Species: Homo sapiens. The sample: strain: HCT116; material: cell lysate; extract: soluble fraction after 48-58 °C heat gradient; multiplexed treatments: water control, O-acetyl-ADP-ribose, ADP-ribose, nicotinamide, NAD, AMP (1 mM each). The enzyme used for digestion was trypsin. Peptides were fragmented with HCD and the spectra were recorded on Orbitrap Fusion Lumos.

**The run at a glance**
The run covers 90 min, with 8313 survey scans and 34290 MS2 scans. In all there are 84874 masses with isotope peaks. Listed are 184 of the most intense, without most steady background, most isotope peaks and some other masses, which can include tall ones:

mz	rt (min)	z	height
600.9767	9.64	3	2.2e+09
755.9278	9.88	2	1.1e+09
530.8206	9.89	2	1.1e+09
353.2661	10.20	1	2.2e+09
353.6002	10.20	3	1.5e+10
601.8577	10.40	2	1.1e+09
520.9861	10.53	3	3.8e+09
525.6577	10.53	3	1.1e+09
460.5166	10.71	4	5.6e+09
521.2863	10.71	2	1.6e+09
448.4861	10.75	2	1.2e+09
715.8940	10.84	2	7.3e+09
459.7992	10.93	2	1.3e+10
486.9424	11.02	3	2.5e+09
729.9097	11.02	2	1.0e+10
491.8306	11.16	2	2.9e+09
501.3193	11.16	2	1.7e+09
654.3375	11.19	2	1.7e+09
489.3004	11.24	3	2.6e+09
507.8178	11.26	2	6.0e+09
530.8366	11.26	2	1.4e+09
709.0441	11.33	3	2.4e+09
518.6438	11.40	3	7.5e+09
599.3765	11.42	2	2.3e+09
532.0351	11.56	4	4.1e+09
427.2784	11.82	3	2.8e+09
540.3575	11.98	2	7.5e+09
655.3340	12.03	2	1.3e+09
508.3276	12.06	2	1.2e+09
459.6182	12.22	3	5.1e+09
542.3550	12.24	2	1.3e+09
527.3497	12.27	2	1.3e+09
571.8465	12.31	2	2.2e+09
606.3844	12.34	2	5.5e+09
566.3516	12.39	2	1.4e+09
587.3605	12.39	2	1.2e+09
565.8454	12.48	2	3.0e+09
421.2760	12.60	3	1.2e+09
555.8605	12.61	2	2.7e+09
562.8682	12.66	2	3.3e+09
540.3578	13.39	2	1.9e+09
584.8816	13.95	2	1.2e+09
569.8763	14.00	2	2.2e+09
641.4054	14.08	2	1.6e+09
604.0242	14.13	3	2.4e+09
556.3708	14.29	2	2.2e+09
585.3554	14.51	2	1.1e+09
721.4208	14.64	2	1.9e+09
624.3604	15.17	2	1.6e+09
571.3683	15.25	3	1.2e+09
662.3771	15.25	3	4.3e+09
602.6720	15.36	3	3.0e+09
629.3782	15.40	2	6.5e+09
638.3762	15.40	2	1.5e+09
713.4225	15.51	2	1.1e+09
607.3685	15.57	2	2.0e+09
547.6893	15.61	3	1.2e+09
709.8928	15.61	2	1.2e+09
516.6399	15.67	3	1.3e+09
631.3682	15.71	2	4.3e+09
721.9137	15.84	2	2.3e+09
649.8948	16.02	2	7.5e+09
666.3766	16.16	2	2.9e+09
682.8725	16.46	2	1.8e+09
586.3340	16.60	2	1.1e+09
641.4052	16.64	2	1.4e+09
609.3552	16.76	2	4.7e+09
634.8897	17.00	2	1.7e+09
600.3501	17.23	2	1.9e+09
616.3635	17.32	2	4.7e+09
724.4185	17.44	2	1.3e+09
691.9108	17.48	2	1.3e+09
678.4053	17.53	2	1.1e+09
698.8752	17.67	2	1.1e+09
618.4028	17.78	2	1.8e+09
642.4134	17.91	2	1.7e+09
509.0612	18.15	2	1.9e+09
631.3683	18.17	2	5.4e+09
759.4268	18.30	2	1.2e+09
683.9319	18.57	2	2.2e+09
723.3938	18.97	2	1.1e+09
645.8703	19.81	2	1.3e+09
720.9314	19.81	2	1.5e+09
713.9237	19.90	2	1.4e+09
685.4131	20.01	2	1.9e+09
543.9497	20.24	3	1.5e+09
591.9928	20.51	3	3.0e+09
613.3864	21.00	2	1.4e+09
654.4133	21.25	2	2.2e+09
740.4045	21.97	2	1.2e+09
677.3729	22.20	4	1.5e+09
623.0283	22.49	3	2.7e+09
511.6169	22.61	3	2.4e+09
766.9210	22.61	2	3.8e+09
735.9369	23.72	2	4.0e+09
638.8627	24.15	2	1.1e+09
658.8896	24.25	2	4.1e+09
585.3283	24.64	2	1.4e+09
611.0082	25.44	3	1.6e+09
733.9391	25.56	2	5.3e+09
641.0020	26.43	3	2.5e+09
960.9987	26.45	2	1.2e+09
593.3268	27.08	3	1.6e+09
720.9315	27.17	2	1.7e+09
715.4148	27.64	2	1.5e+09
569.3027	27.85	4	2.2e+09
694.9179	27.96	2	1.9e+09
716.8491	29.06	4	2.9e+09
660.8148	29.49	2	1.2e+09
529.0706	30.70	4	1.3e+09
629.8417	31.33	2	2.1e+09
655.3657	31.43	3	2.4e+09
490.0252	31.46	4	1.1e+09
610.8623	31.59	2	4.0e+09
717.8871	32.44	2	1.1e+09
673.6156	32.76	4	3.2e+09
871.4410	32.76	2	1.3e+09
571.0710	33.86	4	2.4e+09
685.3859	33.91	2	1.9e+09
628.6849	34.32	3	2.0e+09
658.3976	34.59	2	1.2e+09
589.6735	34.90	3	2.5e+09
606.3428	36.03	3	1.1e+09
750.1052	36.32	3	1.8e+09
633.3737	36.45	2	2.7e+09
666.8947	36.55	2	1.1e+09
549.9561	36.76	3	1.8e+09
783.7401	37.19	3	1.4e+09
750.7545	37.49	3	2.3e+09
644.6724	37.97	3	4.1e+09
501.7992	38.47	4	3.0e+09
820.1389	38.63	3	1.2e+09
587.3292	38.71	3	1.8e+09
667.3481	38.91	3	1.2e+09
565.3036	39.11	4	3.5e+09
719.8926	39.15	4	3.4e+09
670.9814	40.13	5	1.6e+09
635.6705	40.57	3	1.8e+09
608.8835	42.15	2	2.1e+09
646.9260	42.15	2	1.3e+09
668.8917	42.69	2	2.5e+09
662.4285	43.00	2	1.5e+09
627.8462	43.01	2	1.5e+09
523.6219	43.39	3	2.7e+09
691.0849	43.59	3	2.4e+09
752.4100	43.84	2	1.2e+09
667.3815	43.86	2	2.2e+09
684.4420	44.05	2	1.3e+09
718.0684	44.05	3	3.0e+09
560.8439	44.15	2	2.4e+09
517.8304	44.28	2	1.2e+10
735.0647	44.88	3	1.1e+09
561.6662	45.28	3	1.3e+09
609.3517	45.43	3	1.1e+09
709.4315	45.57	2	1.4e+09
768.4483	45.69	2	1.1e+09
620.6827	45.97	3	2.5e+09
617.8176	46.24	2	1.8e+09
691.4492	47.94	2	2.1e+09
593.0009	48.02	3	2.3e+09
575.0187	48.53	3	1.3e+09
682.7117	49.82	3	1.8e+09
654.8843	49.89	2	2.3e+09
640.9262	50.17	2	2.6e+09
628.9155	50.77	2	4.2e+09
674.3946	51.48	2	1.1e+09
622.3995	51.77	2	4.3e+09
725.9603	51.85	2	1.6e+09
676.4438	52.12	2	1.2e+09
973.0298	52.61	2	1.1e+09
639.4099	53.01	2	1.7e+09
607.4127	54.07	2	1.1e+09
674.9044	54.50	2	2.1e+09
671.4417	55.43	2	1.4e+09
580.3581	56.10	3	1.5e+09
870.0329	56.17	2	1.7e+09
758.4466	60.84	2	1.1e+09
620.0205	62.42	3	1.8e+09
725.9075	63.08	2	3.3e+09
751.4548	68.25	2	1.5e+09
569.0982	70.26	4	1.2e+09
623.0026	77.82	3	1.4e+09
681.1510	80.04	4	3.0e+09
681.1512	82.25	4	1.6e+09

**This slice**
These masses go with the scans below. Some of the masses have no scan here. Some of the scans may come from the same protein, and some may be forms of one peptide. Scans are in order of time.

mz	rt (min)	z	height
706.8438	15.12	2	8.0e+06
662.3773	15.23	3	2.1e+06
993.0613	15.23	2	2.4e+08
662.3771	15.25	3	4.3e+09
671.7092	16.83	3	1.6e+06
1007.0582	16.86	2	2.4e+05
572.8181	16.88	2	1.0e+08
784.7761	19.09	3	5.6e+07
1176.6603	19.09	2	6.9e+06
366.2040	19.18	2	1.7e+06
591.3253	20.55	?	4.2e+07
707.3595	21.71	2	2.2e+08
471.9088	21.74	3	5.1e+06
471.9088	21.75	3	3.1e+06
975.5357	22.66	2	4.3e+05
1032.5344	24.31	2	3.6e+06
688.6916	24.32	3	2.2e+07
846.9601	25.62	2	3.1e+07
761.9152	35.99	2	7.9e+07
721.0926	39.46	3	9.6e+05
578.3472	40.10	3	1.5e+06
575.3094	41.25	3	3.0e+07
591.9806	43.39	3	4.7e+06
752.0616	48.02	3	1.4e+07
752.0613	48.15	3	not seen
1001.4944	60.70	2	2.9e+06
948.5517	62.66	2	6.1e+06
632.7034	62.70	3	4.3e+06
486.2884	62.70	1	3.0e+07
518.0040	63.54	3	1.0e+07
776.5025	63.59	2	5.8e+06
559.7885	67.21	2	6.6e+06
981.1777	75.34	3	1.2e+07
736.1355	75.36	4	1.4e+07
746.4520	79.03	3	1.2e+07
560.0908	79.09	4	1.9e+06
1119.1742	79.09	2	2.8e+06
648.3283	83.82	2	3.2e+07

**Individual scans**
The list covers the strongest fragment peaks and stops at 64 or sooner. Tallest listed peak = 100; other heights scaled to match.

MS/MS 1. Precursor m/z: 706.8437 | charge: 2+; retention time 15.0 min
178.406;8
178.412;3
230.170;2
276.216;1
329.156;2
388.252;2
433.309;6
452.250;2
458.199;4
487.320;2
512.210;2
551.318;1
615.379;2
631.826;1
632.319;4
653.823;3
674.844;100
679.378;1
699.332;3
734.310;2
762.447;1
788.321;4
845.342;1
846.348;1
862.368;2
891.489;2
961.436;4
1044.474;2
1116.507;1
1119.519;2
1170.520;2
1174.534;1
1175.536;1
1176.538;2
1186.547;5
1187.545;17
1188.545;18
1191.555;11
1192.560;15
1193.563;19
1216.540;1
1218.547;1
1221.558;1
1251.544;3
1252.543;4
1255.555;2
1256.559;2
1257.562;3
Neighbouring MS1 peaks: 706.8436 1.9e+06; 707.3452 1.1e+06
First choice: [TMTpro]-M[Oxidation]VQFEEN[Ammonia-loss]GR
Estimated confidence: outside chance, 35%
Protein: T-complex protein 1 subunit gamma (CCT3, P49368), if the peptide is right
Explained peaks: 329.156 [y3], 452.250 [b1], 458.199 [y4], 487.320 [b2-CH4SO], 551.318 [b2], 615.379 [b3-CH4SO], 674.844 [p-CH4SO^2], 679.378 [b3], 734.310 [y6], 762.447 [b4-CH4SO], 845.342 [y7-NH3], 846.348 [y7-NH3 M+1], 862.368 [y7], 891.489 [b5-CH4SO], 961.436 [y8]

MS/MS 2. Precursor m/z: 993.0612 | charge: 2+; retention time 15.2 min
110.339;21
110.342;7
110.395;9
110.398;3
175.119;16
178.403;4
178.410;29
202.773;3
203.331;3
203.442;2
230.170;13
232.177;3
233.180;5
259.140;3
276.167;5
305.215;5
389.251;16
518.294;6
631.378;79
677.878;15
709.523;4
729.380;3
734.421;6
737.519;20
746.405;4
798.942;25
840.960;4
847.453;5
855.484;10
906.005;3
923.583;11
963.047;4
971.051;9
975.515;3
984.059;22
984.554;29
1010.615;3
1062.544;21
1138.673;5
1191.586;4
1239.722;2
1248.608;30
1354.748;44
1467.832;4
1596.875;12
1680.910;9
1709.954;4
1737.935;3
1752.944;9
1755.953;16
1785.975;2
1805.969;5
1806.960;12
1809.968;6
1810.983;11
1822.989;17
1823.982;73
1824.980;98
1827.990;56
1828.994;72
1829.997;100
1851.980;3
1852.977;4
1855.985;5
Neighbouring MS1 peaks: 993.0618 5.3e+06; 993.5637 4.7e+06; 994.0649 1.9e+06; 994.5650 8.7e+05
First choice: [TMTpro]-K[TMTpro]GESQTDIEITR
Estimated confidence: secure, 99%
Protein: T-complex protein 1 subunit gamma (CCT3, P49368)
Explained peaks: 175.119 [y1], 259.140 [y2-NH3], 276.167 [y2], 305.215 [whole tag], 389.251 [y3], 518.294 [y4], 631.378 [y5], 677.878 [b7^2], 709.523 [a1], 729.380 [y6-NH3], 734.421 [b8^2], 737.519 [b1], 746.405 [y6], 798.942 [b9^2], 847.453 [y7], 855.484 [b10^2], 906.005 [b11^2], 923.583 [b3], 975.515 [y8], 984.059 [p-H2O^2], 984.554 [p-NH3^2], 1010.615 [b4], 1062.544 [y9], 1138.673 [b5], 1191.586 [y10], 1239.722 [b6], 1248.608 [y11], 1354.748 [b7], 1467.832 [b8], 1596.875 [b9], 1709.954 [b10]

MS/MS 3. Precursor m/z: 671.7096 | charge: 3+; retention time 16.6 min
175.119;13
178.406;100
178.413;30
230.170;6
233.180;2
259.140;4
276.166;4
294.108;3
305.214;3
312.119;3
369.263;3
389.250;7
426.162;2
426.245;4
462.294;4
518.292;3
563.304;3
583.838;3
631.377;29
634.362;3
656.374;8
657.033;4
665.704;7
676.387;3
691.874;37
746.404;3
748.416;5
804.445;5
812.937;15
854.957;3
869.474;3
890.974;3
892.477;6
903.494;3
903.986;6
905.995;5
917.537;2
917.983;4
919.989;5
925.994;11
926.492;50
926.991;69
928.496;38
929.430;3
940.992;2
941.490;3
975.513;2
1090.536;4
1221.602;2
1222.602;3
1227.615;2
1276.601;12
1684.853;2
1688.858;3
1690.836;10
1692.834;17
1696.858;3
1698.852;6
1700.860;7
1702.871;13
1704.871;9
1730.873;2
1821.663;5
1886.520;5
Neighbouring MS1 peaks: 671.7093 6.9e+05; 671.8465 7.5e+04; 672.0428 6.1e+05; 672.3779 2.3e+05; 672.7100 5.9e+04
Compared with scan 2, the neutral mass is about 28.00 Da heavier. The peaks in common include scan 2's y1, y2, y3, y4, y5, y6 and y8. Shifted by that mass, divided by the ion's charge: that scan's b7^2 to 691.874, b8^2 to 748.416, b9^2 to 812.937, b10^2 to 869.474, y9 to 1090.536.
First choice: [TMTpro]-K[TMTpro]GES[Formyl]QTDIEITR
Estimated confidence: probable, 90%
Protein: T-complex protein 1 subunit gamma (CCT3, P49368)
Explained peaks: 175.119 [y1], 259.140 [y2-NH3], 276.166 [y2], 305.214 [whole tag], 369.263 [b1^2], 389.250 [y3], 462.294 [b3^2], 518.292 [y4], 583.838 [b5^2], 631.377 [y5], 634.362 [b6^2], 665.704 [p-H2O^3], 691.874 [b7^2], 746.404 [y6], 748.416 [b8^2], 812.937 [b9^2], 869.474 [b10^2], 975.513 [y8], 1090.536 [y9], 1276.601 [y11]

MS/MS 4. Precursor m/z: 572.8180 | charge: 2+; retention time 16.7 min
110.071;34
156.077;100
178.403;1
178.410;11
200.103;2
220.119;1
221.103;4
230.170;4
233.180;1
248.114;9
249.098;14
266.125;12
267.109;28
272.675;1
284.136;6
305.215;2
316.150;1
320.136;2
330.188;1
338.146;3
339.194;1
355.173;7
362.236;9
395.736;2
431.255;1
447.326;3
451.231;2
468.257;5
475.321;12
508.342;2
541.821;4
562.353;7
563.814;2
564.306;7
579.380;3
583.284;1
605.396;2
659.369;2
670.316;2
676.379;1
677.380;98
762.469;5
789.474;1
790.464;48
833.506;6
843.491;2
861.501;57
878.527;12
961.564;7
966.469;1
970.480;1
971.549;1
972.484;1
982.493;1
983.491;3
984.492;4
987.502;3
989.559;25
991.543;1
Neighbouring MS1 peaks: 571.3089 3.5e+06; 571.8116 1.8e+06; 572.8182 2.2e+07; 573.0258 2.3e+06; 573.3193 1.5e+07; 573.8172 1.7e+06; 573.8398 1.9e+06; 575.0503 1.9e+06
First choice: [TMTpro]-GISDLAQH
Estimated confidence: secure, 99%
Protein: T-complex protein 1 subunit gamma (CCT3, P49368)
Explained peaks: 110.071 [Imm-H], 156.077 [y1], 200.103 [internal AQ], 266.125 [y2-H2O], 267.109 [y2-NH3], 284.136 [y2], 305.215 [whole tag], 316.150 [internal ISD], 338.146 [y3-NH3], 355.173 [y3], 362.236 [b1], 447.326 [a2], 451.231 [y4-NH3], 468.257 [y4], 475.321 [b2], 562.353 [b3], 563.814 [p-H2O^2], 564.306 [p-NH3^2], 583.284 [y5], 659.369 [b4-H2O], 670.316 [y6], 677.380 [b4], 762.469 [a5], 790.464 [b5], 833.506 [a6], 843.491 [b6-H2O], 861.501 [b6], 961.564 [a7], 971.549 [b7-H2O], 989.559 [b7]

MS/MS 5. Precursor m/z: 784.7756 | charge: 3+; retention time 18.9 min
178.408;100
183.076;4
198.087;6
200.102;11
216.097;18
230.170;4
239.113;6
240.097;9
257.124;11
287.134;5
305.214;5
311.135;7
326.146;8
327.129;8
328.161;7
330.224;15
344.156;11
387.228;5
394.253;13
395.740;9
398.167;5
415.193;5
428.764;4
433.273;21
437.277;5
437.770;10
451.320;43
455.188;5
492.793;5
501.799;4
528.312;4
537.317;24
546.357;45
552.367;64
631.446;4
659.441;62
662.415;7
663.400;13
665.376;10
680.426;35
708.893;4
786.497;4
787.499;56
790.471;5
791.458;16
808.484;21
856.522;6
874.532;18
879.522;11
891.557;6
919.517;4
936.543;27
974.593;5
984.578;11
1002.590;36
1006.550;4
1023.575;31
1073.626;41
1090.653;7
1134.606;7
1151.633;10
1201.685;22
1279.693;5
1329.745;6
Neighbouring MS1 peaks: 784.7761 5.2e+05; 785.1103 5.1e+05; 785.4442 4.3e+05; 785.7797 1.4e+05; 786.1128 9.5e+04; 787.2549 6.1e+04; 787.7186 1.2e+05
First choice: [TMTpro]-QLLQSQAQQSGAQQTK[TMTpro]
Estimated confidence: secure, 99%
Protein: Septin-11 (SEPTIN11, Q9NVA2)
Explained peaks: 198.087 [internal QS-H2O], 200.102 [internal QA], 216.097 [internal QS], 257.124 [internal QQ], 287.134 [internal SQA], 305.214 [whole tag], 326.146 [internal QSQ-H2O], 328.161 [internal QAQ], 344.156 [internal QSQ], 395.740 [y4-H2O^2], 415.193 [internal QSQA], 433.273 [b1], 451.320 [y1], 546.357 [b2], 552.367 [y2], 631.446 [a3], 659.441 [b3], 662.415 [y3-H2O], 663.400 [y3-NH3], 680.426 [y3], 787.499 [b4], 790.471 [y4-H2O], 791.458 [y4-NH3], 808.484 [y4], 856.522 [b5-H2O], 874.532 [b5], 879.522 [y5], 919.517 [y6-NH3], 936.543 [y6], 974.593 [a6], 984.578 [b6-H2O], 1002.590 [b6], 1006.550 [y7-NH3], 1023.575 [y7], 1073.626 [b7], 1134.606 [y8-NH3], 1151.633 [y8], 1201.685 [b8], 1279.693 [y9], 1329.745 [b9]

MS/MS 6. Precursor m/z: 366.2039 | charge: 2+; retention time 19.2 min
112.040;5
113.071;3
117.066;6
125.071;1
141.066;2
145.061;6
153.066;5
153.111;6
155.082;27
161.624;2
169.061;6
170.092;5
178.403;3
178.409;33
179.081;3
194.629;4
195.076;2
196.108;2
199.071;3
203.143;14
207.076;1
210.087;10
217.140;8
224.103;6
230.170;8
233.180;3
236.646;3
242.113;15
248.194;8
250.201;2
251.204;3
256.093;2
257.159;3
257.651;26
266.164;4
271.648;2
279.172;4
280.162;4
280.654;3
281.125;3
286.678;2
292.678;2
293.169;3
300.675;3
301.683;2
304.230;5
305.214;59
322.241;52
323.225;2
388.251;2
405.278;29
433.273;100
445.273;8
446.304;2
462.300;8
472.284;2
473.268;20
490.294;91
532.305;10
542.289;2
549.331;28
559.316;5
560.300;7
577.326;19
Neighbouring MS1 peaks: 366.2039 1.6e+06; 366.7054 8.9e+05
First choice: unassigned

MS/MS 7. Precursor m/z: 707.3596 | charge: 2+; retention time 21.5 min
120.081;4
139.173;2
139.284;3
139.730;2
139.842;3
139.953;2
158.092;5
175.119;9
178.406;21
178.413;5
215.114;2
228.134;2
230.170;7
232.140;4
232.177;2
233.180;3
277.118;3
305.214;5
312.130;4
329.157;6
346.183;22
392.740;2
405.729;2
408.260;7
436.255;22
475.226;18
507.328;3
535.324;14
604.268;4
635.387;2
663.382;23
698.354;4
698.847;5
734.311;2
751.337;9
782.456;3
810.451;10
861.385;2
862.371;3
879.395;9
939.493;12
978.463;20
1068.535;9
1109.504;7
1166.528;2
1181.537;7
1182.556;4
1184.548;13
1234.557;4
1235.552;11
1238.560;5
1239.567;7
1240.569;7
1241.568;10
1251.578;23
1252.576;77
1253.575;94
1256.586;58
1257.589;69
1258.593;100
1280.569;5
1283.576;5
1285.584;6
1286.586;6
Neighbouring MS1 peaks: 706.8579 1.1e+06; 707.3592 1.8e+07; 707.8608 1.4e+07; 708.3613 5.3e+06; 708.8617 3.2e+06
First choice: [TMTpro]-MVQFEENGR
Estimated confidence: secure, 99%
Protein: T-complex protein 1 subunit gamma (CCT3, P49368)
Explained peaks: 120.081 [Imm-F], 158.092 [y1-NH3], 175.119 [y1], 215.114 [y2-NH3], 232.140 [y2], 305.214 [whole tag], 329.157 [y3-NH3], 346.183 [y3], 408.260 [a1], 436.255 [b1], 475.226 [y4], 507.328 [a2], 535.324 [b2], 604.268 [y5], 635.387 [a3], 663.382 [b3], 698.354 [p-H2O^2], 698.847 [p-NH3^2], 734.311 [y6-NH3], 751.337 [y6], 782.456 [a4], 810.451 [b4], 861.385 [y7-H2O], 862.371 [y7-NH3], 879.395 [y7], 939.493 [b5], 978.463 [y8], 1068.535 [b6]

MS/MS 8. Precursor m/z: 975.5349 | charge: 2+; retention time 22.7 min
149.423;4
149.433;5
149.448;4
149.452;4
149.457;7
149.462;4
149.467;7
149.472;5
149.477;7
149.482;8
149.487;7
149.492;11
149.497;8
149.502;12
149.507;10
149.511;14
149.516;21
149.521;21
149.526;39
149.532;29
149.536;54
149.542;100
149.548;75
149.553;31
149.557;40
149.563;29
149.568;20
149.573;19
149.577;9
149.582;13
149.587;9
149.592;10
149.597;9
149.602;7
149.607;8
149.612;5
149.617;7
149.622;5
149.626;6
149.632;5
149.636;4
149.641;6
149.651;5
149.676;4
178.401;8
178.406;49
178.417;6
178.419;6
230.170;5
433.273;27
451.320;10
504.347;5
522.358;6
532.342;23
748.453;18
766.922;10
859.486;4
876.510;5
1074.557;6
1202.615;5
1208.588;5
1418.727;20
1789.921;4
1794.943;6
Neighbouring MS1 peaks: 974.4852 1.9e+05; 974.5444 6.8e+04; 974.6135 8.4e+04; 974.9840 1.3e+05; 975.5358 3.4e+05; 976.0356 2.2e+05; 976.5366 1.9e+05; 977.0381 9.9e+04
First choice: [TMTpro]-QVPIC[Carbamidomethyl]GDQPEAK[TMTpro]
Estimated confidence: probable, 90%
Protein: Metalloreductase STEAP3 (STEAP3, Q658P3)
Explained peaks: 433.273 [b1], 451.320 [y1], 504.347 [a2], 522.358 [y2], 532.342 [b2], 748.453 [y4], 859.486 [y5-NH3], 876.510 [y5], 1074.557 [b7], 1202.615 [b8], 1208.588 [y8], 1418.727 [y10]

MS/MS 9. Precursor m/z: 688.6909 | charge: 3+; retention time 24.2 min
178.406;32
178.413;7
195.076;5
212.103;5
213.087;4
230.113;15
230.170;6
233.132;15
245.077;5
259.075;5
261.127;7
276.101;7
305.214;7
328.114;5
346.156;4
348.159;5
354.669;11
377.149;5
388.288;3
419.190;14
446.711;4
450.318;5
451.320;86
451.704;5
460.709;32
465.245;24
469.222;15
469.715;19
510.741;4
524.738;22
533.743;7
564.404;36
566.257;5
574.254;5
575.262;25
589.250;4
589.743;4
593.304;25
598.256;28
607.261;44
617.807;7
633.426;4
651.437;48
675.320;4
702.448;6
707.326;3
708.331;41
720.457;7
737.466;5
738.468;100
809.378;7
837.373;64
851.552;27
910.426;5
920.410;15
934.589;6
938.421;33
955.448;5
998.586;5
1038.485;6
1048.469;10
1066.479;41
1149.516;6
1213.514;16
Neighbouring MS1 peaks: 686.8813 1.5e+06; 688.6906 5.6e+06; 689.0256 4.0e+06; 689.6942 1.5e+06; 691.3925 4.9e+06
First choice: [TMTpro]-C[Carbamidomethyl]QDETQM[Oxidation]ISSLK[TMTpro]
Estimated confidence: secure, 99%
Protein: Epidermal growth factor receptor substrate 15-like 1 (EPS15L1, Q9UBC2)
Explained peaks: 212.103 [internal TQ-H2O], 230.113 [internal TQ], 233.132 [internal M[Oxidation]I-CO], 245.077 [internal DE], 261.127 [internal M[Oxidation]I], 276.101 [internal QM[Oxidation]], 305.214 [whole tag], 348.159 [internal M[Oxidation]IS], 377.149 [internal TQM[Oxidation]], 451.320 [y1], 465.245 [b1], 564.404 [y2], 593.304 [b2], 633.426 [y3-H2O], 651.437 [y3], 708.331 [b3], 720.457 [y4-H2O], 738.468 [y4], 809.378 [a4], 837.373 [b4], 851.552 [y5], 910.426 [a5], 920.410 [b5-H2O], 934.589 [y6-CH4SO], 938.421 [b5], 998.586 [y6], 1038.485 [a6], 1048.469 [b6-H2O], 1066.479 [b6], 1149.516 [b7-CH4SO], 1213.514 [b7]

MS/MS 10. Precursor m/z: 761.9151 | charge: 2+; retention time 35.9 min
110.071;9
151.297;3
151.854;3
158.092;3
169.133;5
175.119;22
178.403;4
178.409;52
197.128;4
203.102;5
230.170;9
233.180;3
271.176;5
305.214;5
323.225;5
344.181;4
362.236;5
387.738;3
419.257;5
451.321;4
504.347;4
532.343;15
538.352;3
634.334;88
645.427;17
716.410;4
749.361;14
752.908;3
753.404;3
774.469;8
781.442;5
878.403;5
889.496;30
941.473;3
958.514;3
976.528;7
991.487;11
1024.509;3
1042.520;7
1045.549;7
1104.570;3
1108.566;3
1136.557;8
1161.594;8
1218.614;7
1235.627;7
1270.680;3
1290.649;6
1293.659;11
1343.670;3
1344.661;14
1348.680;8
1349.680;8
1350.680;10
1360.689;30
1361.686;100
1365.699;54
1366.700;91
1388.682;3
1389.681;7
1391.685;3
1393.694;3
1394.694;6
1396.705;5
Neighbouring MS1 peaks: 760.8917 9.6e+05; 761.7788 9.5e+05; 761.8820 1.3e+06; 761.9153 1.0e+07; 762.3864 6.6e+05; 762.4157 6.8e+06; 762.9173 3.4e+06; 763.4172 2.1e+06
First choice: [TMTpro]-GGIIEDSC[Carbamidomethyl]VLR
Estimated confidence: secure, 99%
Protein: T-complex protein 1 subunit gamma (CCT3, P49368)
Explained peaks: 158.092 [y1-NH3], 175.119 [y1], 271.176 [y2-NH3], 305.214 [whole tag], 362.236 [b1], 419.257 [b2], 504.347 [a3], 532.343 [b3], 634.334 [y5], 645.427 [b4], 749.361 [y6], 752.908 [p-H2O^2], 753.404 [p-NH3^2], 774.469 [b5], 878.403 [y7], 889.496 [b6], 958.514 [b7-H2O], 976.528 [b7], 991.487 [y8], 1104.570 [y9], 1108.566 [a8], 1136.557 [b8], 1161.594 [y10], 1235.627 [b9]

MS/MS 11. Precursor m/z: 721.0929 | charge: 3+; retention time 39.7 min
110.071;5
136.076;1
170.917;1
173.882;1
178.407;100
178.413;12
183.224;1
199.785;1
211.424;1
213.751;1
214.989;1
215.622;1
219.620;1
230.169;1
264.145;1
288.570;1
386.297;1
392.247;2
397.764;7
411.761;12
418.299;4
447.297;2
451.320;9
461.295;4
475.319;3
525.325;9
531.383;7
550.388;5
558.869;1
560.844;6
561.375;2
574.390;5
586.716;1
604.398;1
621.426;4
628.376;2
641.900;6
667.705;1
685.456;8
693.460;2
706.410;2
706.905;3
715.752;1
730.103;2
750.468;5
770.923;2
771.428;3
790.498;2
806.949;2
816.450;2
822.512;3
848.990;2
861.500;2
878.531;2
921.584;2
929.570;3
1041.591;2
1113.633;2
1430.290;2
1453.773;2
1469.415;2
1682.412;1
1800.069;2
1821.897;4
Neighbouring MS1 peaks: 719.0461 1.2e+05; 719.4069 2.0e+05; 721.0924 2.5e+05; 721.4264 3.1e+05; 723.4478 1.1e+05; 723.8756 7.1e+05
First choice: [TMTpro]-LLPGHVQAYQEAVK[TMTpro]
Estimated confidence: secure, 99%
Protein: Adenosine deaminase (ADA, P00813)
Explained peaks: 110.071 [Imm-H], 136.076 [Imm-Y], 411.761 [b5^2], 418.299 [b1], 451.320 [y1], 461.295 [b6^2], 525.325 [b7^2], 531.383 [b2], 550.388 [y2], 560.844 [b8^2], 604.398 [y3-NH3], 621.426 [y3], 685.456 [b4], 706.410 [b10^2], 750.468 [y4], 770.923 [b11^2], 806.949 [y12-H2O^2], 822.512 [b5], 861.500 [y5-NH3], 878.531 [y5], 921.584 [b6], 1041.591 [y6]

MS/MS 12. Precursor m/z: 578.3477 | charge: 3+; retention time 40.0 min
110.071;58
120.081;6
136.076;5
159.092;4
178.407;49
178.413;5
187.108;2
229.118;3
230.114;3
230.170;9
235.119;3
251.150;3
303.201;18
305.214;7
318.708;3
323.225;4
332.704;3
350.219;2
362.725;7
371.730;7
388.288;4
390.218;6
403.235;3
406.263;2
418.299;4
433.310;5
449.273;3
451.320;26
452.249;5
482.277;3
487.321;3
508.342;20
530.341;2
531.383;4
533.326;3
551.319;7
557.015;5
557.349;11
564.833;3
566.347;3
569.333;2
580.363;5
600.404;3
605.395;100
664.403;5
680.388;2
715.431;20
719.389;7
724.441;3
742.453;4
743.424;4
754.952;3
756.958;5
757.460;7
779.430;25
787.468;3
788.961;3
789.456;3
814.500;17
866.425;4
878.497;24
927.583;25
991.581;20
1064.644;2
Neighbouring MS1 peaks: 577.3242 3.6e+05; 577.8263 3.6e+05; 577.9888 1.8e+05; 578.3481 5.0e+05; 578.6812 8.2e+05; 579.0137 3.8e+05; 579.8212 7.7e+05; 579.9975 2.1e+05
First choice: [TMTpro]-M[Oxidation]VIDVLHPGK[TMTpro]
Estimated confidence: secure, 99%
Protein: Small ribosomal subunit protein eS24 (RPS24, P62847)
Explained peaks: 110.071 [Imm-H], 229.118 [internal ID], 235.119 [internal HP], 251.150 [internal LH], 303.201 [y3^2], 305.214 [whole tag], 350.219 [internal VLH], 371.730 [y4^2], 433.310 [y1-H2O], 451.320 [y1], 452.249 [b1], 487.321 [b2-CH4SO], 508.342 [y2], 551.319 [b2], 557.015 [p-CH4SO^3], 600.404 [b3-CH4SO], 605.395 [y3], 664.403 [b3], 715.431 [b4-CH4SO], 724.441 [y4-H2O], 742.453 [y4], 779.430 [b4], 814.500 [b5-CH4SO], 878.497 [b5], 927.583 [b6-CH4SO], 991.581 [b6], 1064.644 [b7-CH4SO]

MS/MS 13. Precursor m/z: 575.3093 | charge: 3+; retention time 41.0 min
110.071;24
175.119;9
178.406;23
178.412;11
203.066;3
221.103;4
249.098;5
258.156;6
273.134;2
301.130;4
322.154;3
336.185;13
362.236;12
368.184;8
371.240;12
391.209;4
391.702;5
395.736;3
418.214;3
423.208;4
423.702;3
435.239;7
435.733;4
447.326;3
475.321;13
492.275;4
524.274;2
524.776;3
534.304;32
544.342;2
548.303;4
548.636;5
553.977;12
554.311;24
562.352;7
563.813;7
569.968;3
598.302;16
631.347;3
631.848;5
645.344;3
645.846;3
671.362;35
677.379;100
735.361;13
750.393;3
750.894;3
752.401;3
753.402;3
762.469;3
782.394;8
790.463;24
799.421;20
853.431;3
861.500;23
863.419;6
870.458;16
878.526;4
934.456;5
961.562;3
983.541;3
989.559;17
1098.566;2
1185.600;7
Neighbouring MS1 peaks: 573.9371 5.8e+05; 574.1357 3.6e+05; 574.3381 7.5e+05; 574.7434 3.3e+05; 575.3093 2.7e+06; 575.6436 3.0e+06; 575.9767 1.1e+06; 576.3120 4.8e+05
Compared with scan 4, this peptide measures about 579.28 Da heavier. Recurring here: that scan's b1, b2, b3, b4, b5, b6 and b7. Shifted by that mass: scan 4's y1 to 735.361 (y5 here), y2 to 863.419 (y6 here), y3 to 934.456 (y7 here).
First choice: [TMTpro]-GISDLAQHYLM[Oxidation]R
Estimated confidence: secure, 99%
Protein: T-complex protein 1 subunit gamma (CCT3, P49368)
Explained peaks: 110.071 [Imm-H], 175.119 [y1], 203.066 [internal SD], 258.156 [y2-CH4SO], 273.134 [internal HY-CO], 301.130 [internal HY], 322.154 [y2], 336.185 [y5-CH4SO^2], 362.236 [b1], 368.184 [y5^2], 371.240 [y3-CH4SO], 418.214 [y3-NH3], 423.702 [y6-NH3^2], 435.239 [y3], 447.326 [a2], 475.321 [b2], 492.275 [y8-CH4SO^2], 524.274 [y8^2], 524.776 [y8^2 M+1], 534.304 [y4-CH4SO], 544.342 [b3-H2O], 553.977 [p-CH4SO^3], 554.311 [p-CH4SO^3 M+1], 562.352 [b3], 563.813 [b8^2], 598.302 [y4], 645.344 [b9^2], 645.846 [b9^2 M+1], 671.362 [y5-CH4SO], 677.379 [b4], 735.361 [y5], 762.469 [a5], 790.463 [b5], 799.421 [y6-CH4SO], 861.500 [b6], 863.419 [y6], 870.458 [y7-CH4SO], 934.456 [y7], 961.562 [a7], 983.541 [y8-CH4SO], 989.559 [b7], 1098.566 [y9-CH4SO], 1185.600 [y10-CH4SO]

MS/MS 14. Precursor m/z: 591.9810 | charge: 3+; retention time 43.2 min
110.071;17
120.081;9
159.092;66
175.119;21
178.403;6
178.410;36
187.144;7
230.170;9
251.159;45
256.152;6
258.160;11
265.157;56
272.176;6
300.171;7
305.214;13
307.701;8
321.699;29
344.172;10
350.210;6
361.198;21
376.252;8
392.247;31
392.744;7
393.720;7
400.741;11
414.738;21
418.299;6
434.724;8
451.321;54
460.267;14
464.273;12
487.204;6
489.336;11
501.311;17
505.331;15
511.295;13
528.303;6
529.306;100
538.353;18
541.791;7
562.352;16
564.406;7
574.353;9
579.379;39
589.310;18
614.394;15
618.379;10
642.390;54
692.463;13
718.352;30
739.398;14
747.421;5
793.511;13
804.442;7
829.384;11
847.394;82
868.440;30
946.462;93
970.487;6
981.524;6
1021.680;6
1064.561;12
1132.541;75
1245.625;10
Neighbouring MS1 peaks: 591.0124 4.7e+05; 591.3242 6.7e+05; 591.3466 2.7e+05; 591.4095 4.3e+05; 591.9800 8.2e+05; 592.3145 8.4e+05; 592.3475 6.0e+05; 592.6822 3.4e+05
First choice: [TMTpro]-SHLWVEEEVWR
Estimated confidence: secure, 99%
Protein: Metalloreductase STEAP3 (STEAP3, Q658P3)
Explained peaks: 110.071 [Imm-H], 159.092 [Imm-W], 175.119 [y1], 256.152 [b2-H2O^2], 265.157 [b2^2], 272.176 [internal LW-CO], 300.171 [internal LW], 305.214 [whole tag], 321.699 [b3^2], 344.172 [y2-NH3], 361.198 [y2], 392.247 [b1], 414.738 [b4^2], 460.267 [y3], 464.273 [b5^2], 487.204 [internal VEEE], 501.311 [a2], 511.295 [b2-H2O], 529.306 [b2], 589.310 [y4], 614.394 [a3], 642.390 [b3], 718.352 [y5], 829.384 [y6-H2O], 847.394 [y6], 946.462 [y7], 1132.541 [y8], 1245.625 [y9]

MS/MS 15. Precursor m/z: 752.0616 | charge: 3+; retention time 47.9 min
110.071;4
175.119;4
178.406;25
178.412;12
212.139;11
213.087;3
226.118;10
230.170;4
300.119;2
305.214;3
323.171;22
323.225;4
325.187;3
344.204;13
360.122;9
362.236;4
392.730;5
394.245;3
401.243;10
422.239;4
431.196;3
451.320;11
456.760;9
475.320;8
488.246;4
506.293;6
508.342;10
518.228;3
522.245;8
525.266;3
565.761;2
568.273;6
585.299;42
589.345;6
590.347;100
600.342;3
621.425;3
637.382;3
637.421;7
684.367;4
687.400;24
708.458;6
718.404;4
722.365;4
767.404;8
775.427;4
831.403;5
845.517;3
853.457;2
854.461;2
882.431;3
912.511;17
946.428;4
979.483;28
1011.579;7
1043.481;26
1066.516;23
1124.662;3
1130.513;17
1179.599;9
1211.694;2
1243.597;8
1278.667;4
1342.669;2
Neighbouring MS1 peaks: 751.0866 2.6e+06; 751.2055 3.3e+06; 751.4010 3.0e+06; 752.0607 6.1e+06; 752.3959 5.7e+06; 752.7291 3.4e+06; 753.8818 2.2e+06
First choice: [TMTpro]-GIDPPQVLSPDM[Oxidation]VPPSER
Estimated confidence: secure, 99%
Protein: Epidermal growth factor receptor substrate 15-like 1 (EPS15L1, Q9UBC2)
Explained peaks: 175.119 [y1], 213.087 [internal DP], 226.118 [internal PQ], 300.119 [internal SPD], 305.214 [whole tag], 323.171 [internal PPQ], 325.187 [internal PQV], 360.122 [internal PDM[Oxidation]], 362.236 [b1], 422.239 [internal PPQV], 475.320 [b2], 488.246 [y4], 522.245 [y9^2], 565.761 [y10^2], 568.273 [y5-NH3], 585.299 [y5], 590.347 [b3], 684.367 [y6], 687.400 [b4], 767.404 [y7-CH4SO], 831.403 [y7], 882.431 [y8-CH4SO], 912.511 [b6], 946.428 [y8], 979.483 [y9-CH4SO], 1011.579 [b7], 1043.481 [y9], 1066.516 [y10-CH4SO], 1124.662 [b8], 1130.513 [y10], 1179.599 [y11-CH4SO], 1211.694 [b9], 1243.597 [y11], 1278.667 [y12-CH4SO], 1342.669 [y12]

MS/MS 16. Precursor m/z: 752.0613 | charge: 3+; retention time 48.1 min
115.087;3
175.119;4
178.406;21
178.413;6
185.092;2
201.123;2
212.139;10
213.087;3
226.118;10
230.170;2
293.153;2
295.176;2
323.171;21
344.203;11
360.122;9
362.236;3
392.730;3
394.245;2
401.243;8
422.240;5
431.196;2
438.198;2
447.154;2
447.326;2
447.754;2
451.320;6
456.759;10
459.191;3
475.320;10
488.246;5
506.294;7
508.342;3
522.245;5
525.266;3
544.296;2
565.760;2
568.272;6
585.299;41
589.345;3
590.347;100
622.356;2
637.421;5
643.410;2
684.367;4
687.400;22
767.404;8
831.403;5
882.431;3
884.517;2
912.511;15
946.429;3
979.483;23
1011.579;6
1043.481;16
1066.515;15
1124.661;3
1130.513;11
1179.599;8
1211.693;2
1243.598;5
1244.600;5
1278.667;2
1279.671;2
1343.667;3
The same precursor as scan 15 and at about the same time. Recurring here: that scan's y6, y7, y8, y9, y9^2, y10, y10^2 and y11.
First choice: [TMTpro]-GIDPPQVLSPDM[Oxidation]VPPSER
Estimated confidence: secure, 99%
Protein: Epidermal growth factor receptor substrate 15-like 1 (EPS15L1, Q9UBC2)
Explained peaks: 175.119 [y1], 185.092 [internal SP], 201.123 [internal LS], 213.087 [internal DP], 226.118 [internal PQ], 293.153 [y5^2], 323.171 [internal PPQ], 360.122 [internal PDM[Oxidation]], 362.236 [b1], 422.240 [internal PPQV], 438.198 [internal DPPQ], 447.154 [internal SPDM[Oxidation]], 447.326 [a2], 459.191 [internal PDM[Oxidation]V], 475.320 [b2], 488.246 [y4], 522.245 [y9^2], 565.760 [y10^2], 568.272 [y5-NH3], 585.299 [y5], 590.347 [b3], 622.356 [internal PPQVLS], 684.367 [y6], 687.400 [b4], 767.404 [y7-CH4SO], 831.403 [y7], 882.431 [y8-CH4SO], 884.517 [a6], 912.511 [b6], 946.429 [y8], 979.483 [y9-CH4SO], 1011.579 [b7], 1043.481 [y9], 1066.515 [y10-CH4SO], 1124.661 [b8], 1130.513 [y10], 1179.599 [y11-CH4SO], 1211.693 [b9], 1243.598 [y11], 1244.600 [y11 M+1], 1278.667 [y12-CH4SO], 1279.671 [y12-CH4SO M+1]

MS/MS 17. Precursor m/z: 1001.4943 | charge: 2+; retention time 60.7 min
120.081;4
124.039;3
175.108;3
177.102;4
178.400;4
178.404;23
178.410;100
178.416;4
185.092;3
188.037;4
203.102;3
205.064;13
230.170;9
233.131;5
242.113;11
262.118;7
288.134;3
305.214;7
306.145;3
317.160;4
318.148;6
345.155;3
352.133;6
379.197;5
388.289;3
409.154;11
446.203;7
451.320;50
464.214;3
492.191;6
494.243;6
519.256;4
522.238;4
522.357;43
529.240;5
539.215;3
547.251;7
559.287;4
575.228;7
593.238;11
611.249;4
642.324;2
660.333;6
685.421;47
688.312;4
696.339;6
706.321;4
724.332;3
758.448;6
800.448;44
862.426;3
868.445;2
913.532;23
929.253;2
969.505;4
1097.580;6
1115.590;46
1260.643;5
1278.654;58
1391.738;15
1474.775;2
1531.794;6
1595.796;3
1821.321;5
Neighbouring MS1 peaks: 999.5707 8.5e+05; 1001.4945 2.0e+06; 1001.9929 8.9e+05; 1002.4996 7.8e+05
First choice: TTGFGM[Oxidation]IYDSLDYAK[TMTpro]
Estimated confidence: secure, 99%
Protein: Small ribosomal subunit protein eS24 (RPS24, P62847)
Explained peaks: 120.081 [Imm-F], 175.108 [a2], 185.092 [b2-H2O], 203.102 [b2], 205.064 [internal GM[Oxidation]], 242.113 [b3-H2O], 262.118 [internal GFG], 288.134 [internal TGF-H2O], 305.214 [whole tag], 306.145 [internal TGF], 318.148 [internal GM[Oxidation]I], 352.133 [internal FGM[Oxidation]], 409.154 [internal GFGM[Oxidation]], 446.203 [b5-H2O], 451.320 [y1], 464.214 [b5], 522.357 [y2], 539.215 [internal M[Oxidation]IYD], 547.251 [b6-CH4SO], 593.238 [b6-H2O], 611.249 [b6], 660.333 [b7-CH4SO], 685.421 [y3], 696.339 [a7], 706.321 [b7-H2O], 724.332 [b7], 800.448 [y4], 913.532 [y5], 1097.580 [y7-H2O], 1115.590 [y7], 1260.643 [y8-H2O], 1278.654 [y8], 1391.738 [y9], 1474.775 [y10-CH4SO], 1531.794 [y11-CH4SO], 1595.796 [y11]

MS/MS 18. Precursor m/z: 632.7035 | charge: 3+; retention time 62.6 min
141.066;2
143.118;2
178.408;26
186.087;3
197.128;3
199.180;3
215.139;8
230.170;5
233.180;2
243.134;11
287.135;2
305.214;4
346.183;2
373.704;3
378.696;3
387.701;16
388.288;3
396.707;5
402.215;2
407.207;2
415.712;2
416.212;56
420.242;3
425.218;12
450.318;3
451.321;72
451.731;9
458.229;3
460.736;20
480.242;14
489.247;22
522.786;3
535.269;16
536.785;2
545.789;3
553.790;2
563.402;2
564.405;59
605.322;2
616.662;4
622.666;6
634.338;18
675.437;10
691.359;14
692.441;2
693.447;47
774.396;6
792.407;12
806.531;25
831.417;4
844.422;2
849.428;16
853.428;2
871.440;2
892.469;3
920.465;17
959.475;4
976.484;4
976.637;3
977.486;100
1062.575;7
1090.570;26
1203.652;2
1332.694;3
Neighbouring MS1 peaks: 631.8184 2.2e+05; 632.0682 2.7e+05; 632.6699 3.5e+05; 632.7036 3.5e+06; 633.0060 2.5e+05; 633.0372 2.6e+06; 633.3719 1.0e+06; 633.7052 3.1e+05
First choice: [TMTpro]-DDVGTGAGLLEIK[TMTpro]
Estimated confidence: secure, 99%
Protein: T-complex protein 1 subunit gamma (CCT3, P49368)
Explained peaks: 186.087 [internal GAG], 215.139 [internal LE-CO], 243.134 [internal LE], 287.135 [internal GTGA], 305.214 [whole tag], 420.242 [b1], 451.321 [y1], 535.269 [b2], 564.405 [y2], 634.338 [b3], 675.437 [y3-H2O], 691.359 [b4], 693.447 [y3], 774.396 [b5-H2O], 792.407 [b5], 806.531 [y4], 831.417 [b6-H2O], 849.428 [b6], 892.469 [a7], 920.465 [b7], 959.475 [b8-H2O], 976.637 [y6], 977.486 [b8], 1062.575 [a9], 1090.570 [b9], 1203.652 [b10], 1332.694 [b11]

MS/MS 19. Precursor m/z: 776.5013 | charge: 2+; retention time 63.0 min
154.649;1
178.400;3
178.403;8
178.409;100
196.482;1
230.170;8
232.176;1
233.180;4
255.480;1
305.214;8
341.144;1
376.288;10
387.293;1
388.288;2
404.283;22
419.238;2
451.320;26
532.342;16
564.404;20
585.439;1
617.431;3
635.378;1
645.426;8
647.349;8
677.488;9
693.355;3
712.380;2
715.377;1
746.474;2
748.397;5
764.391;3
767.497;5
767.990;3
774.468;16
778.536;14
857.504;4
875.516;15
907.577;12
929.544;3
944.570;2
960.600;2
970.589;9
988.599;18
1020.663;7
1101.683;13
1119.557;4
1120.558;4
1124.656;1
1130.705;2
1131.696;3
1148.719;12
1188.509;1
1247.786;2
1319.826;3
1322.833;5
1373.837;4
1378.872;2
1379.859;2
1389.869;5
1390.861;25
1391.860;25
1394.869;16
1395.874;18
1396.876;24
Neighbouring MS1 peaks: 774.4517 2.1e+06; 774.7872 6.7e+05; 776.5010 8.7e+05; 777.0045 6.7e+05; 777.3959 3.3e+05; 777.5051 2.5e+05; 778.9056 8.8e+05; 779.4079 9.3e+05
First choice: [TMTpro]-VQLETIIK[TMTpro]
Estimated confidence: secure, 99%
Protein: Epidermal growth factor receptor substrate 15-like 1 (EPS15L1, Q9UBC2)
Explained peaks: 305.214 [whole tag], 376.288 [a1], 404.283 [b1], 451.320 [y1], 532.342 [b2], 564.404 [y2], 617.431 [a3], 645.426 [b3], 677.488 [y3], 746.474 [a4], 767.497 [p-H2O^2], 767.990 [p-NH3^2], 774.468 [b4], 778.536 [y4], 857.504 [b5-H2O], 875.516 [b5], 907.577 [y5], 960.600 [a6], 970.589 [b6-H2O], 988.599 [b6], 1020.663 [y6], 1101.683 [b7], 1130.705 [y7-H2O], 1131.696 [y7-NH3], 1148.719 [y7]

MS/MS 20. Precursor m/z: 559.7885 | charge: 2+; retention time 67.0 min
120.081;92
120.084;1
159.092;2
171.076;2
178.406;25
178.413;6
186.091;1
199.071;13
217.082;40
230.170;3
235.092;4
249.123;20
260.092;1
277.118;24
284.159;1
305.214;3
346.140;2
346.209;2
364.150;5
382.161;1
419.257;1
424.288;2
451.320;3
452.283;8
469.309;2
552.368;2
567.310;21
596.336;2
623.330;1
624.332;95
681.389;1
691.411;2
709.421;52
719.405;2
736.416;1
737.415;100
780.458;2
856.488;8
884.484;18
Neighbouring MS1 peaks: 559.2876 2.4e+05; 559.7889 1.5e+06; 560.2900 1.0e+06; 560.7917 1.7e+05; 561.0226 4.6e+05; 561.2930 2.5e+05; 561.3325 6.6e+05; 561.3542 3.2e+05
First choice: [TMTpro]-FDGIFES
Estimated confidence: probable, 95%
Protein: Epidermal growth factor receptor substrate 15-like 1 (EPS15L1, Q9UBC2)
Explained peaks: 120.081 [Imm-F], 217.082 [y2-H2O], 235.092 [y2], 249.123 [internal FE-CO], 277.118 [internal FE], 305.214 [whole tag], 364.150 [y3-H2O], 382.161 [y3], 424.288 [a1], 452.283 [b1], 567.310 [b2], 596.336 [a3], 624.332 [b3], 709.421 [a4], 719.405 [b4-H2O], 737.415 [b4], 856.488 [a5], 884.484 [b5]

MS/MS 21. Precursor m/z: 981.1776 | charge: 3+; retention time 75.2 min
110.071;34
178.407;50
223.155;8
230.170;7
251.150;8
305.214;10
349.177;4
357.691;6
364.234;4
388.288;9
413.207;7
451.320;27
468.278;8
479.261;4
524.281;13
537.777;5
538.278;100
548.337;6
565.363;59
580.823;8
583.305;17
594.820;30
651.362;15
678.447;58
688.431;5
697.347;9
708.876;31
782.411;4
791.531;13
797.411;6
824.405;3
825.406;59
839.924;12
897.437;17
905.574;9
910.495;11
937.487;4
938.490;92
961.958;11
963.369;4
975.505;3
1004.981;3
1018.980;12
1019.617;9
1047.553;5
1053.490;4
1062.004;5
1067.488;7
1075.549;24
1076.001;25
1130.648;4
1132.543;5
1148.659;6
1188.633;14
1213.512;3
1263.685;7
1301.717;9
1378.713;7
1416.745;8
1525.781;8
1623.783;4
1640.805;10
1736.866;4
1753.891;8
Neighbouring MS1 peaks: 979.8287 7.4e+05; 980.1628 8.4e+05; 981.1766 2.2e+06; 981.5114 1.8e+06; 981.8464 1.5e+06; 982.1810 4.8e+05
First choice: [TMTpro]-YDNQIHIIDFDDENNIINK[TMTpro]
Estimated confidence: secure, 99%
Protein: EARP and GARP complex-interacting protein 1 (EIPR1, Q53HC9)
Explained peaks: 110.071 [Imm-H], 223.155 [internal IH-CO], 251.150 [internal IH], 305.214 [whole tag], 364.234 [internal IHI], 451.320 [y1], 468.278 [b1], 479.261 [internal HIID], 538.278 [b6^2], 548.337 [y2-NH3], 565.363 [y2], 583.305 [b2], 594.820 [b7^2], 651.362 [b8^2], 678.447 [y3], 697.347 [b3], 708.876 [b9^2], 782.411 [b10^2], 791.531 [y4], 797.411 [a4], 825.406 [b4], 839.924 [b11^2], 897.437 [b12^2], 905.574 [y5], 910.495 [a5], 938.490 [b5], 961.958 [b13^2], 975.505 [p-NH3^3], 1018.980 [b14^2], 1019.617 [y6], 1047.553 [a6], 1067.488 [b15-NH3^2], 1075.549 [b6], 1076.001 [b15^2], 1130.648 [y7-H2O], 1132.543 [b16^2], 1148.659 [y7], 1188.633 [b7], 1263.685 [y8], 1301.717 [b8], 1378.713 [y9], 1416.745 [b9], 1525.781 [y10], 1623.783 [y11-NH3], 1640.805 [y11], 1736.866 [y12-NH3], 1753.891 [y12]

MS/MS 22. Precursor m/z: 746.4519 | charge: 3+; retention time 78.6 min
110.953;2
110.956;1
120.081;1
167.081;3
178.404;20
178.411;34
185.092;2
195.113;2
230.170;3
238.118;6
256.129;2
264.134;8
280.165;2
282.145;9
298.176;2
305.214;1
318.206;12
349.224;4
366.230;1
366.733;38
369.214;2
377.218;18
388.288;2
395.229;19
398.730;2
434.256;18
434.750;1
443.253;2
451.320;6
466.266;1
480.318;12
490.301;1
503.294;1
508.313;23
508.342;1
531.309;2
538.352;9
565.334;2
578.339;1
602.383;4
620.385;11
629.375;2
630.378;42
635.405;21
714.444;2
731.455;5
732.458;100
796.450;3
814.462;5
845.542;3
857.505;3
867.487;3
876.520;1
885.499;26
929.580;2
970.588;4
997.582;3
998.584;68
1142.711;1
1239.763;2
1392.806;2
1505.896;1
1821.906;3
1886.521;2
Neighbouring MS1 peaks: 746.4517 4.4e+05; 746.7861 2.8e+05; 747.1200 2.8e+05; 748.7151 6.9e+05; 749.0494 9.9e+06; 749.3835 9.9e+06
First choice: [TMTpro]-EPVPSALPPSLIPPSK[TMTpro]
Estimated confidence: secure, 99%
Protein: Epidermal growth factor receptor substrate 15-like 1 (EPS15L1, Q9UBC2)
Explained peaks: 167.081 [internal PS-H2O], 185.092 [internal PS], 195.113 [internal PP], 238.118 [internal PSA-H2O], 256.129 [internal PSA], 264.134 [internal PPS-H2O], 280.165 [internal PSL-H2O], 282.145 [internal PPS], 298.176 [internal PSL], 305.214 [whole tag], 318.206 [y3^2], 366.733 [y4^2], 369.214 [internal PSAL], 395.229 [internal LPPS], 434.256 [b1], 451.320 [y1], 466.266 [internal PSALP], 508.313 [internal PPSLI], 531.309 [b2], 538.352 [y2], 565.334 [internal PVPSAL], 602.383 [a3], 620.385 [y9^2], 630.378 [b3], 635.405 [y3], 714.444 [y4-H2O], 732.458 [y4], 796.450 [b5-H2O], 814.462 [b5], 845.542 [y5], 857.505 [a6], 867.487 [b6-H2O], 885.499 [b6], 970.588 [a7], 998.584 [b7], 1142.711 [y8], 1239.763 [y9], 1392.806 [b11], 1505.896 [b12]

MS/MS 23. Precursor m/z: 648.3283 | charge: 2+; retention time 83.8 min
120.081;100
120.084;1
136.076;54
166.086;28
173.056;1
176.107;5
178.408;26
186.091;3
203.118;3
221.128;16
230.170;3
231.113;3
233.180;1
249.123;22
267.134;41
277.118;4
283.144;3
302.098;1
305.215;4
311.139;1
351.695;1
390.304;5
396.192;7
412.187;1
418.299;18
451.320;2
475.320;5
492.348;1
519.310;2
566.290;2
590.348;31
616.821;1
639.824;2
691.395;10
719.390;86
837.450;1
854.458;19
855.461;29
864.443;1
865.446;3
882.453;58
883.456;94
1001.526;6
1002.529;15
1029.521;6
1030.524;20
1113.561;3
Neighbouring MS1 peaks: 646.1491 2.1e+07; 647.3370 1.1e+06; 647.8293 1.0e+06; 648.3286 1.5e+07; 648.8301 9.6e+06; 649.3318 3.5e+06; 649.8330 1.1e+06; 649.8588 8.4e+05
First choice: [TMTpro]-IGDEYFTF
Estimated confidence: secure, 99%
Protein: T-complex protein 1 subunit gamma (CCT3, P49368)
Explained peaks: 120.081 [Imm-F], 136.076 [Imm-Y], 166.086 [y1], 173.056 [internal GD], 249.123 [y2-H2O], 267.134 [y2], 283.144 [internal YF-CO], 302.098 [internal GDE], 305.215 [whole tag], 311.139 [internal YF], 390.304 [a1], 396.192 [y3-H2O], 412.187 [internal YFT], 418.299 [b1], 475.320 [b2], 590.348 [b3], 691.395 [a4], 719.390 [b4], 854.458 [a5], 864.443 [b5-H2O], 882.453 [b5], 1001.526 [a6], 1029.521 [b6]

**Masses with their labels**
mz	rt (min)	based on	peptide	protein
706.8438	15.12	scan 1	[TMTpro]-M[Oxidation]VQFEEN[Ammonia-loss]GR (only a guess)	CCT3, if the peptide is right
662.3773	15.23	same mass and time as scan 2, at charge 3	[TMTpro]-K[TMTpro]GESQTDIEITR	CCT3
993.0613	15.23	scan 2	[TMTpro]-K[TMTpro]GESQTDIEITR	CCT3
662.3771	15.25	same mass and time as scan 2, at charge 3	[TMTpro]-K[TMTpro]GESQTDIEITR	CCT3
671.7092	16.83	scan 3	[TMTpro]-K[TMTpro]GES[Formyl]QTDIEITR	CCT3
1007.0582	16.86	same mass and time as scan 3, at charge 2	[TMTpro]-K[TMTpro]GES[Formyl]QTDIEITR	CCT3
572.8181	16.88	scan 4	[TMTpro]-GISDLAQH	CCT3
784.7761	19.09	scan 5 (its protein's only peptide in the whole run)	[TMTpro]-QLLQSQAQQSGAQQTK[TMTpro]	SEPTIN11 (rests on one peptide)
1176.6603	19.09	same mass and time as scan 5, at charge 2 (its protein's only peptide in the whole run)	[TMTpro]-QLLQSQAQQSGAQQTK[TMTpro]	SEPTIN11 (rests on one peptide)
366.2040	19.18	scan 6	unassigned	-
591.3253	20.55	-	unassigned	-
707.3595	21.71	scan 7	[TMTpro]-MVQFEENGR	CCT3
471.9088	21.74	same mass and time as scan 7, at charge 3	[TMTpro]-MVQFEENGR	CCT3
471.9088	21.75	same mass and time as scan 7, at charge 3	[TMTpro]-MVQFEENGR	CCT3
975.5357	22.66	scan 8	[TMTpro]-QVPIC[Carbamidomethyl]GDQPEAK[TMTpro]	STEAP3
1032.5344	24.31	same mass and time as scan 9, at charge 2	[TMTpro]-C[Carbamidomethyl]QDETQM[Oxidation]ISSLK[TMTpro]	EPS15L1
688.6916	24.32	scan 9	[TMTpro]-C[Carbamidomethyl]QDETQM[Oxidation]ISSLK[TMTpro]	EPS15L1
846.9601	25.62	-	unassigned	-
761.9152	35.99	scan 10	[TMTpro]-GGIIEDSC[Carbamidomethyl]VLR	CCT3
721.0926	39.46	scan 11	[TMTpro]-LLPGHVQAYQEAVK[TMTpro]	ADA
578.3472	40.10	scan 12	[TMTpro]-M[Oxidation]VIDVLHPGK[TMTpro]	RPS24
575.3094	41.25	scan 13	[TMTpro]-GISDLAQHYLM[Oxidation]R	CCT3
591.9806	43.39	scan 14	[TMTpro]-SHLWVEEEVWR	STEAP3
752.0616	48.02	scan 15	[TMTpro]-GIDPPQVLSPDM[Oxidation]VPPSER	EPS15L1
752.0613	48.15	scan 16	[TMTpro]-GIDPPQVLSPDM[Oxidation]VPPSER	EPS15L1
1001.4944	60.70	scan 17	TTGFGM[Oxidation]IYDSLDYAK[TMTpro]	RPS24
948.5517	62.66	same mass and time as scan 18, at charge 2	[TMTpro]-DDVGTGAGLLEIK[TMTpro]	CCT3
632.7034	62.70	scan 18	[TMTpro]-DDVGTGAGLLEIK[TMTpro]	CCT3
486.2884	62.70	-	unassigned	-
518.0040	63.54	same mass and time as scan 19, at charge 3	[TMTpro]-VQLETIIK[TMTpro]	EPS15L1
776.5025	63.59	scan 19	[TMTpro]-VQLETIIK[TMTpro]	EPS15L1
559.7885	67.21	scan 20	[TMTpro]-FDGIFES	EPS15L1
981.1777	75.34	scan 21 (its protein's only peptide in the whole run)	[TMTpro]-YDNQIHIIDFDDENNIINK[TMTpro]	EIPR1 (rests on one peptide)
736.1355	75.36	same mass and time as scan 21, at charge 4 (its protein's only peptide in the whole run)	[TMTpro]-YDNQIHIIDFDDENNIINK[TMTpro]	EIPR1 (rests on one peptide)
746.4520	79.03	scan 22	[TMTpro]-EPVPSALPPSLIPPSK[TMTpro]	EPS15L1
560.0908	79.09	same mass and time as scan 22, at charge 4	[TMTpro]-EPVPSALPPSLIPPSK[TMTpro]	EPS15L1
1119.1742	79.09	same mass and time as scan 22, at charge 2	[TMTpro]-EPVPSALPPSLIPPSK[TMTpro]	EPS15L1
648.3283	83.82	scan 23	[TMTpro]-IGDEYFTF	CCT3

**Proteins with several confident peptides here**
- Scans 2, 3, 4, 7, 10, 13, 18 and 23: 7 peptides of T-complex protein 1 subunit gamma (CCT3, P49368). These scans cover residues 182-190, 206-216, 249-260, 295-306, 341-353 and 355-362 of its 545 residues. Scan 1 may belong here too.
- Scans 8 and 14: 2 peptides of Metalloreductase STEAP3 (STEAP3, Q658P3). These scans cover residues 164-175 and 346-356 of its 488 residues.
- Scans 9, 15, 16, 19, 20 and 22: 5 peptides of Epidermal growth factor receptor substrate 15-like 1 (EPS15L1, Q9UBC2). These scans cover residues 131-137, 198-213, 347-364, 470-481 and 524-531 of its 864 residues.
- Scans 12 and 17: 2 peptides of Small ribosomal subunit protein eS24 (RPS24, P62847). These scans cover residues 23-32 and 69-83 of its 133 residues.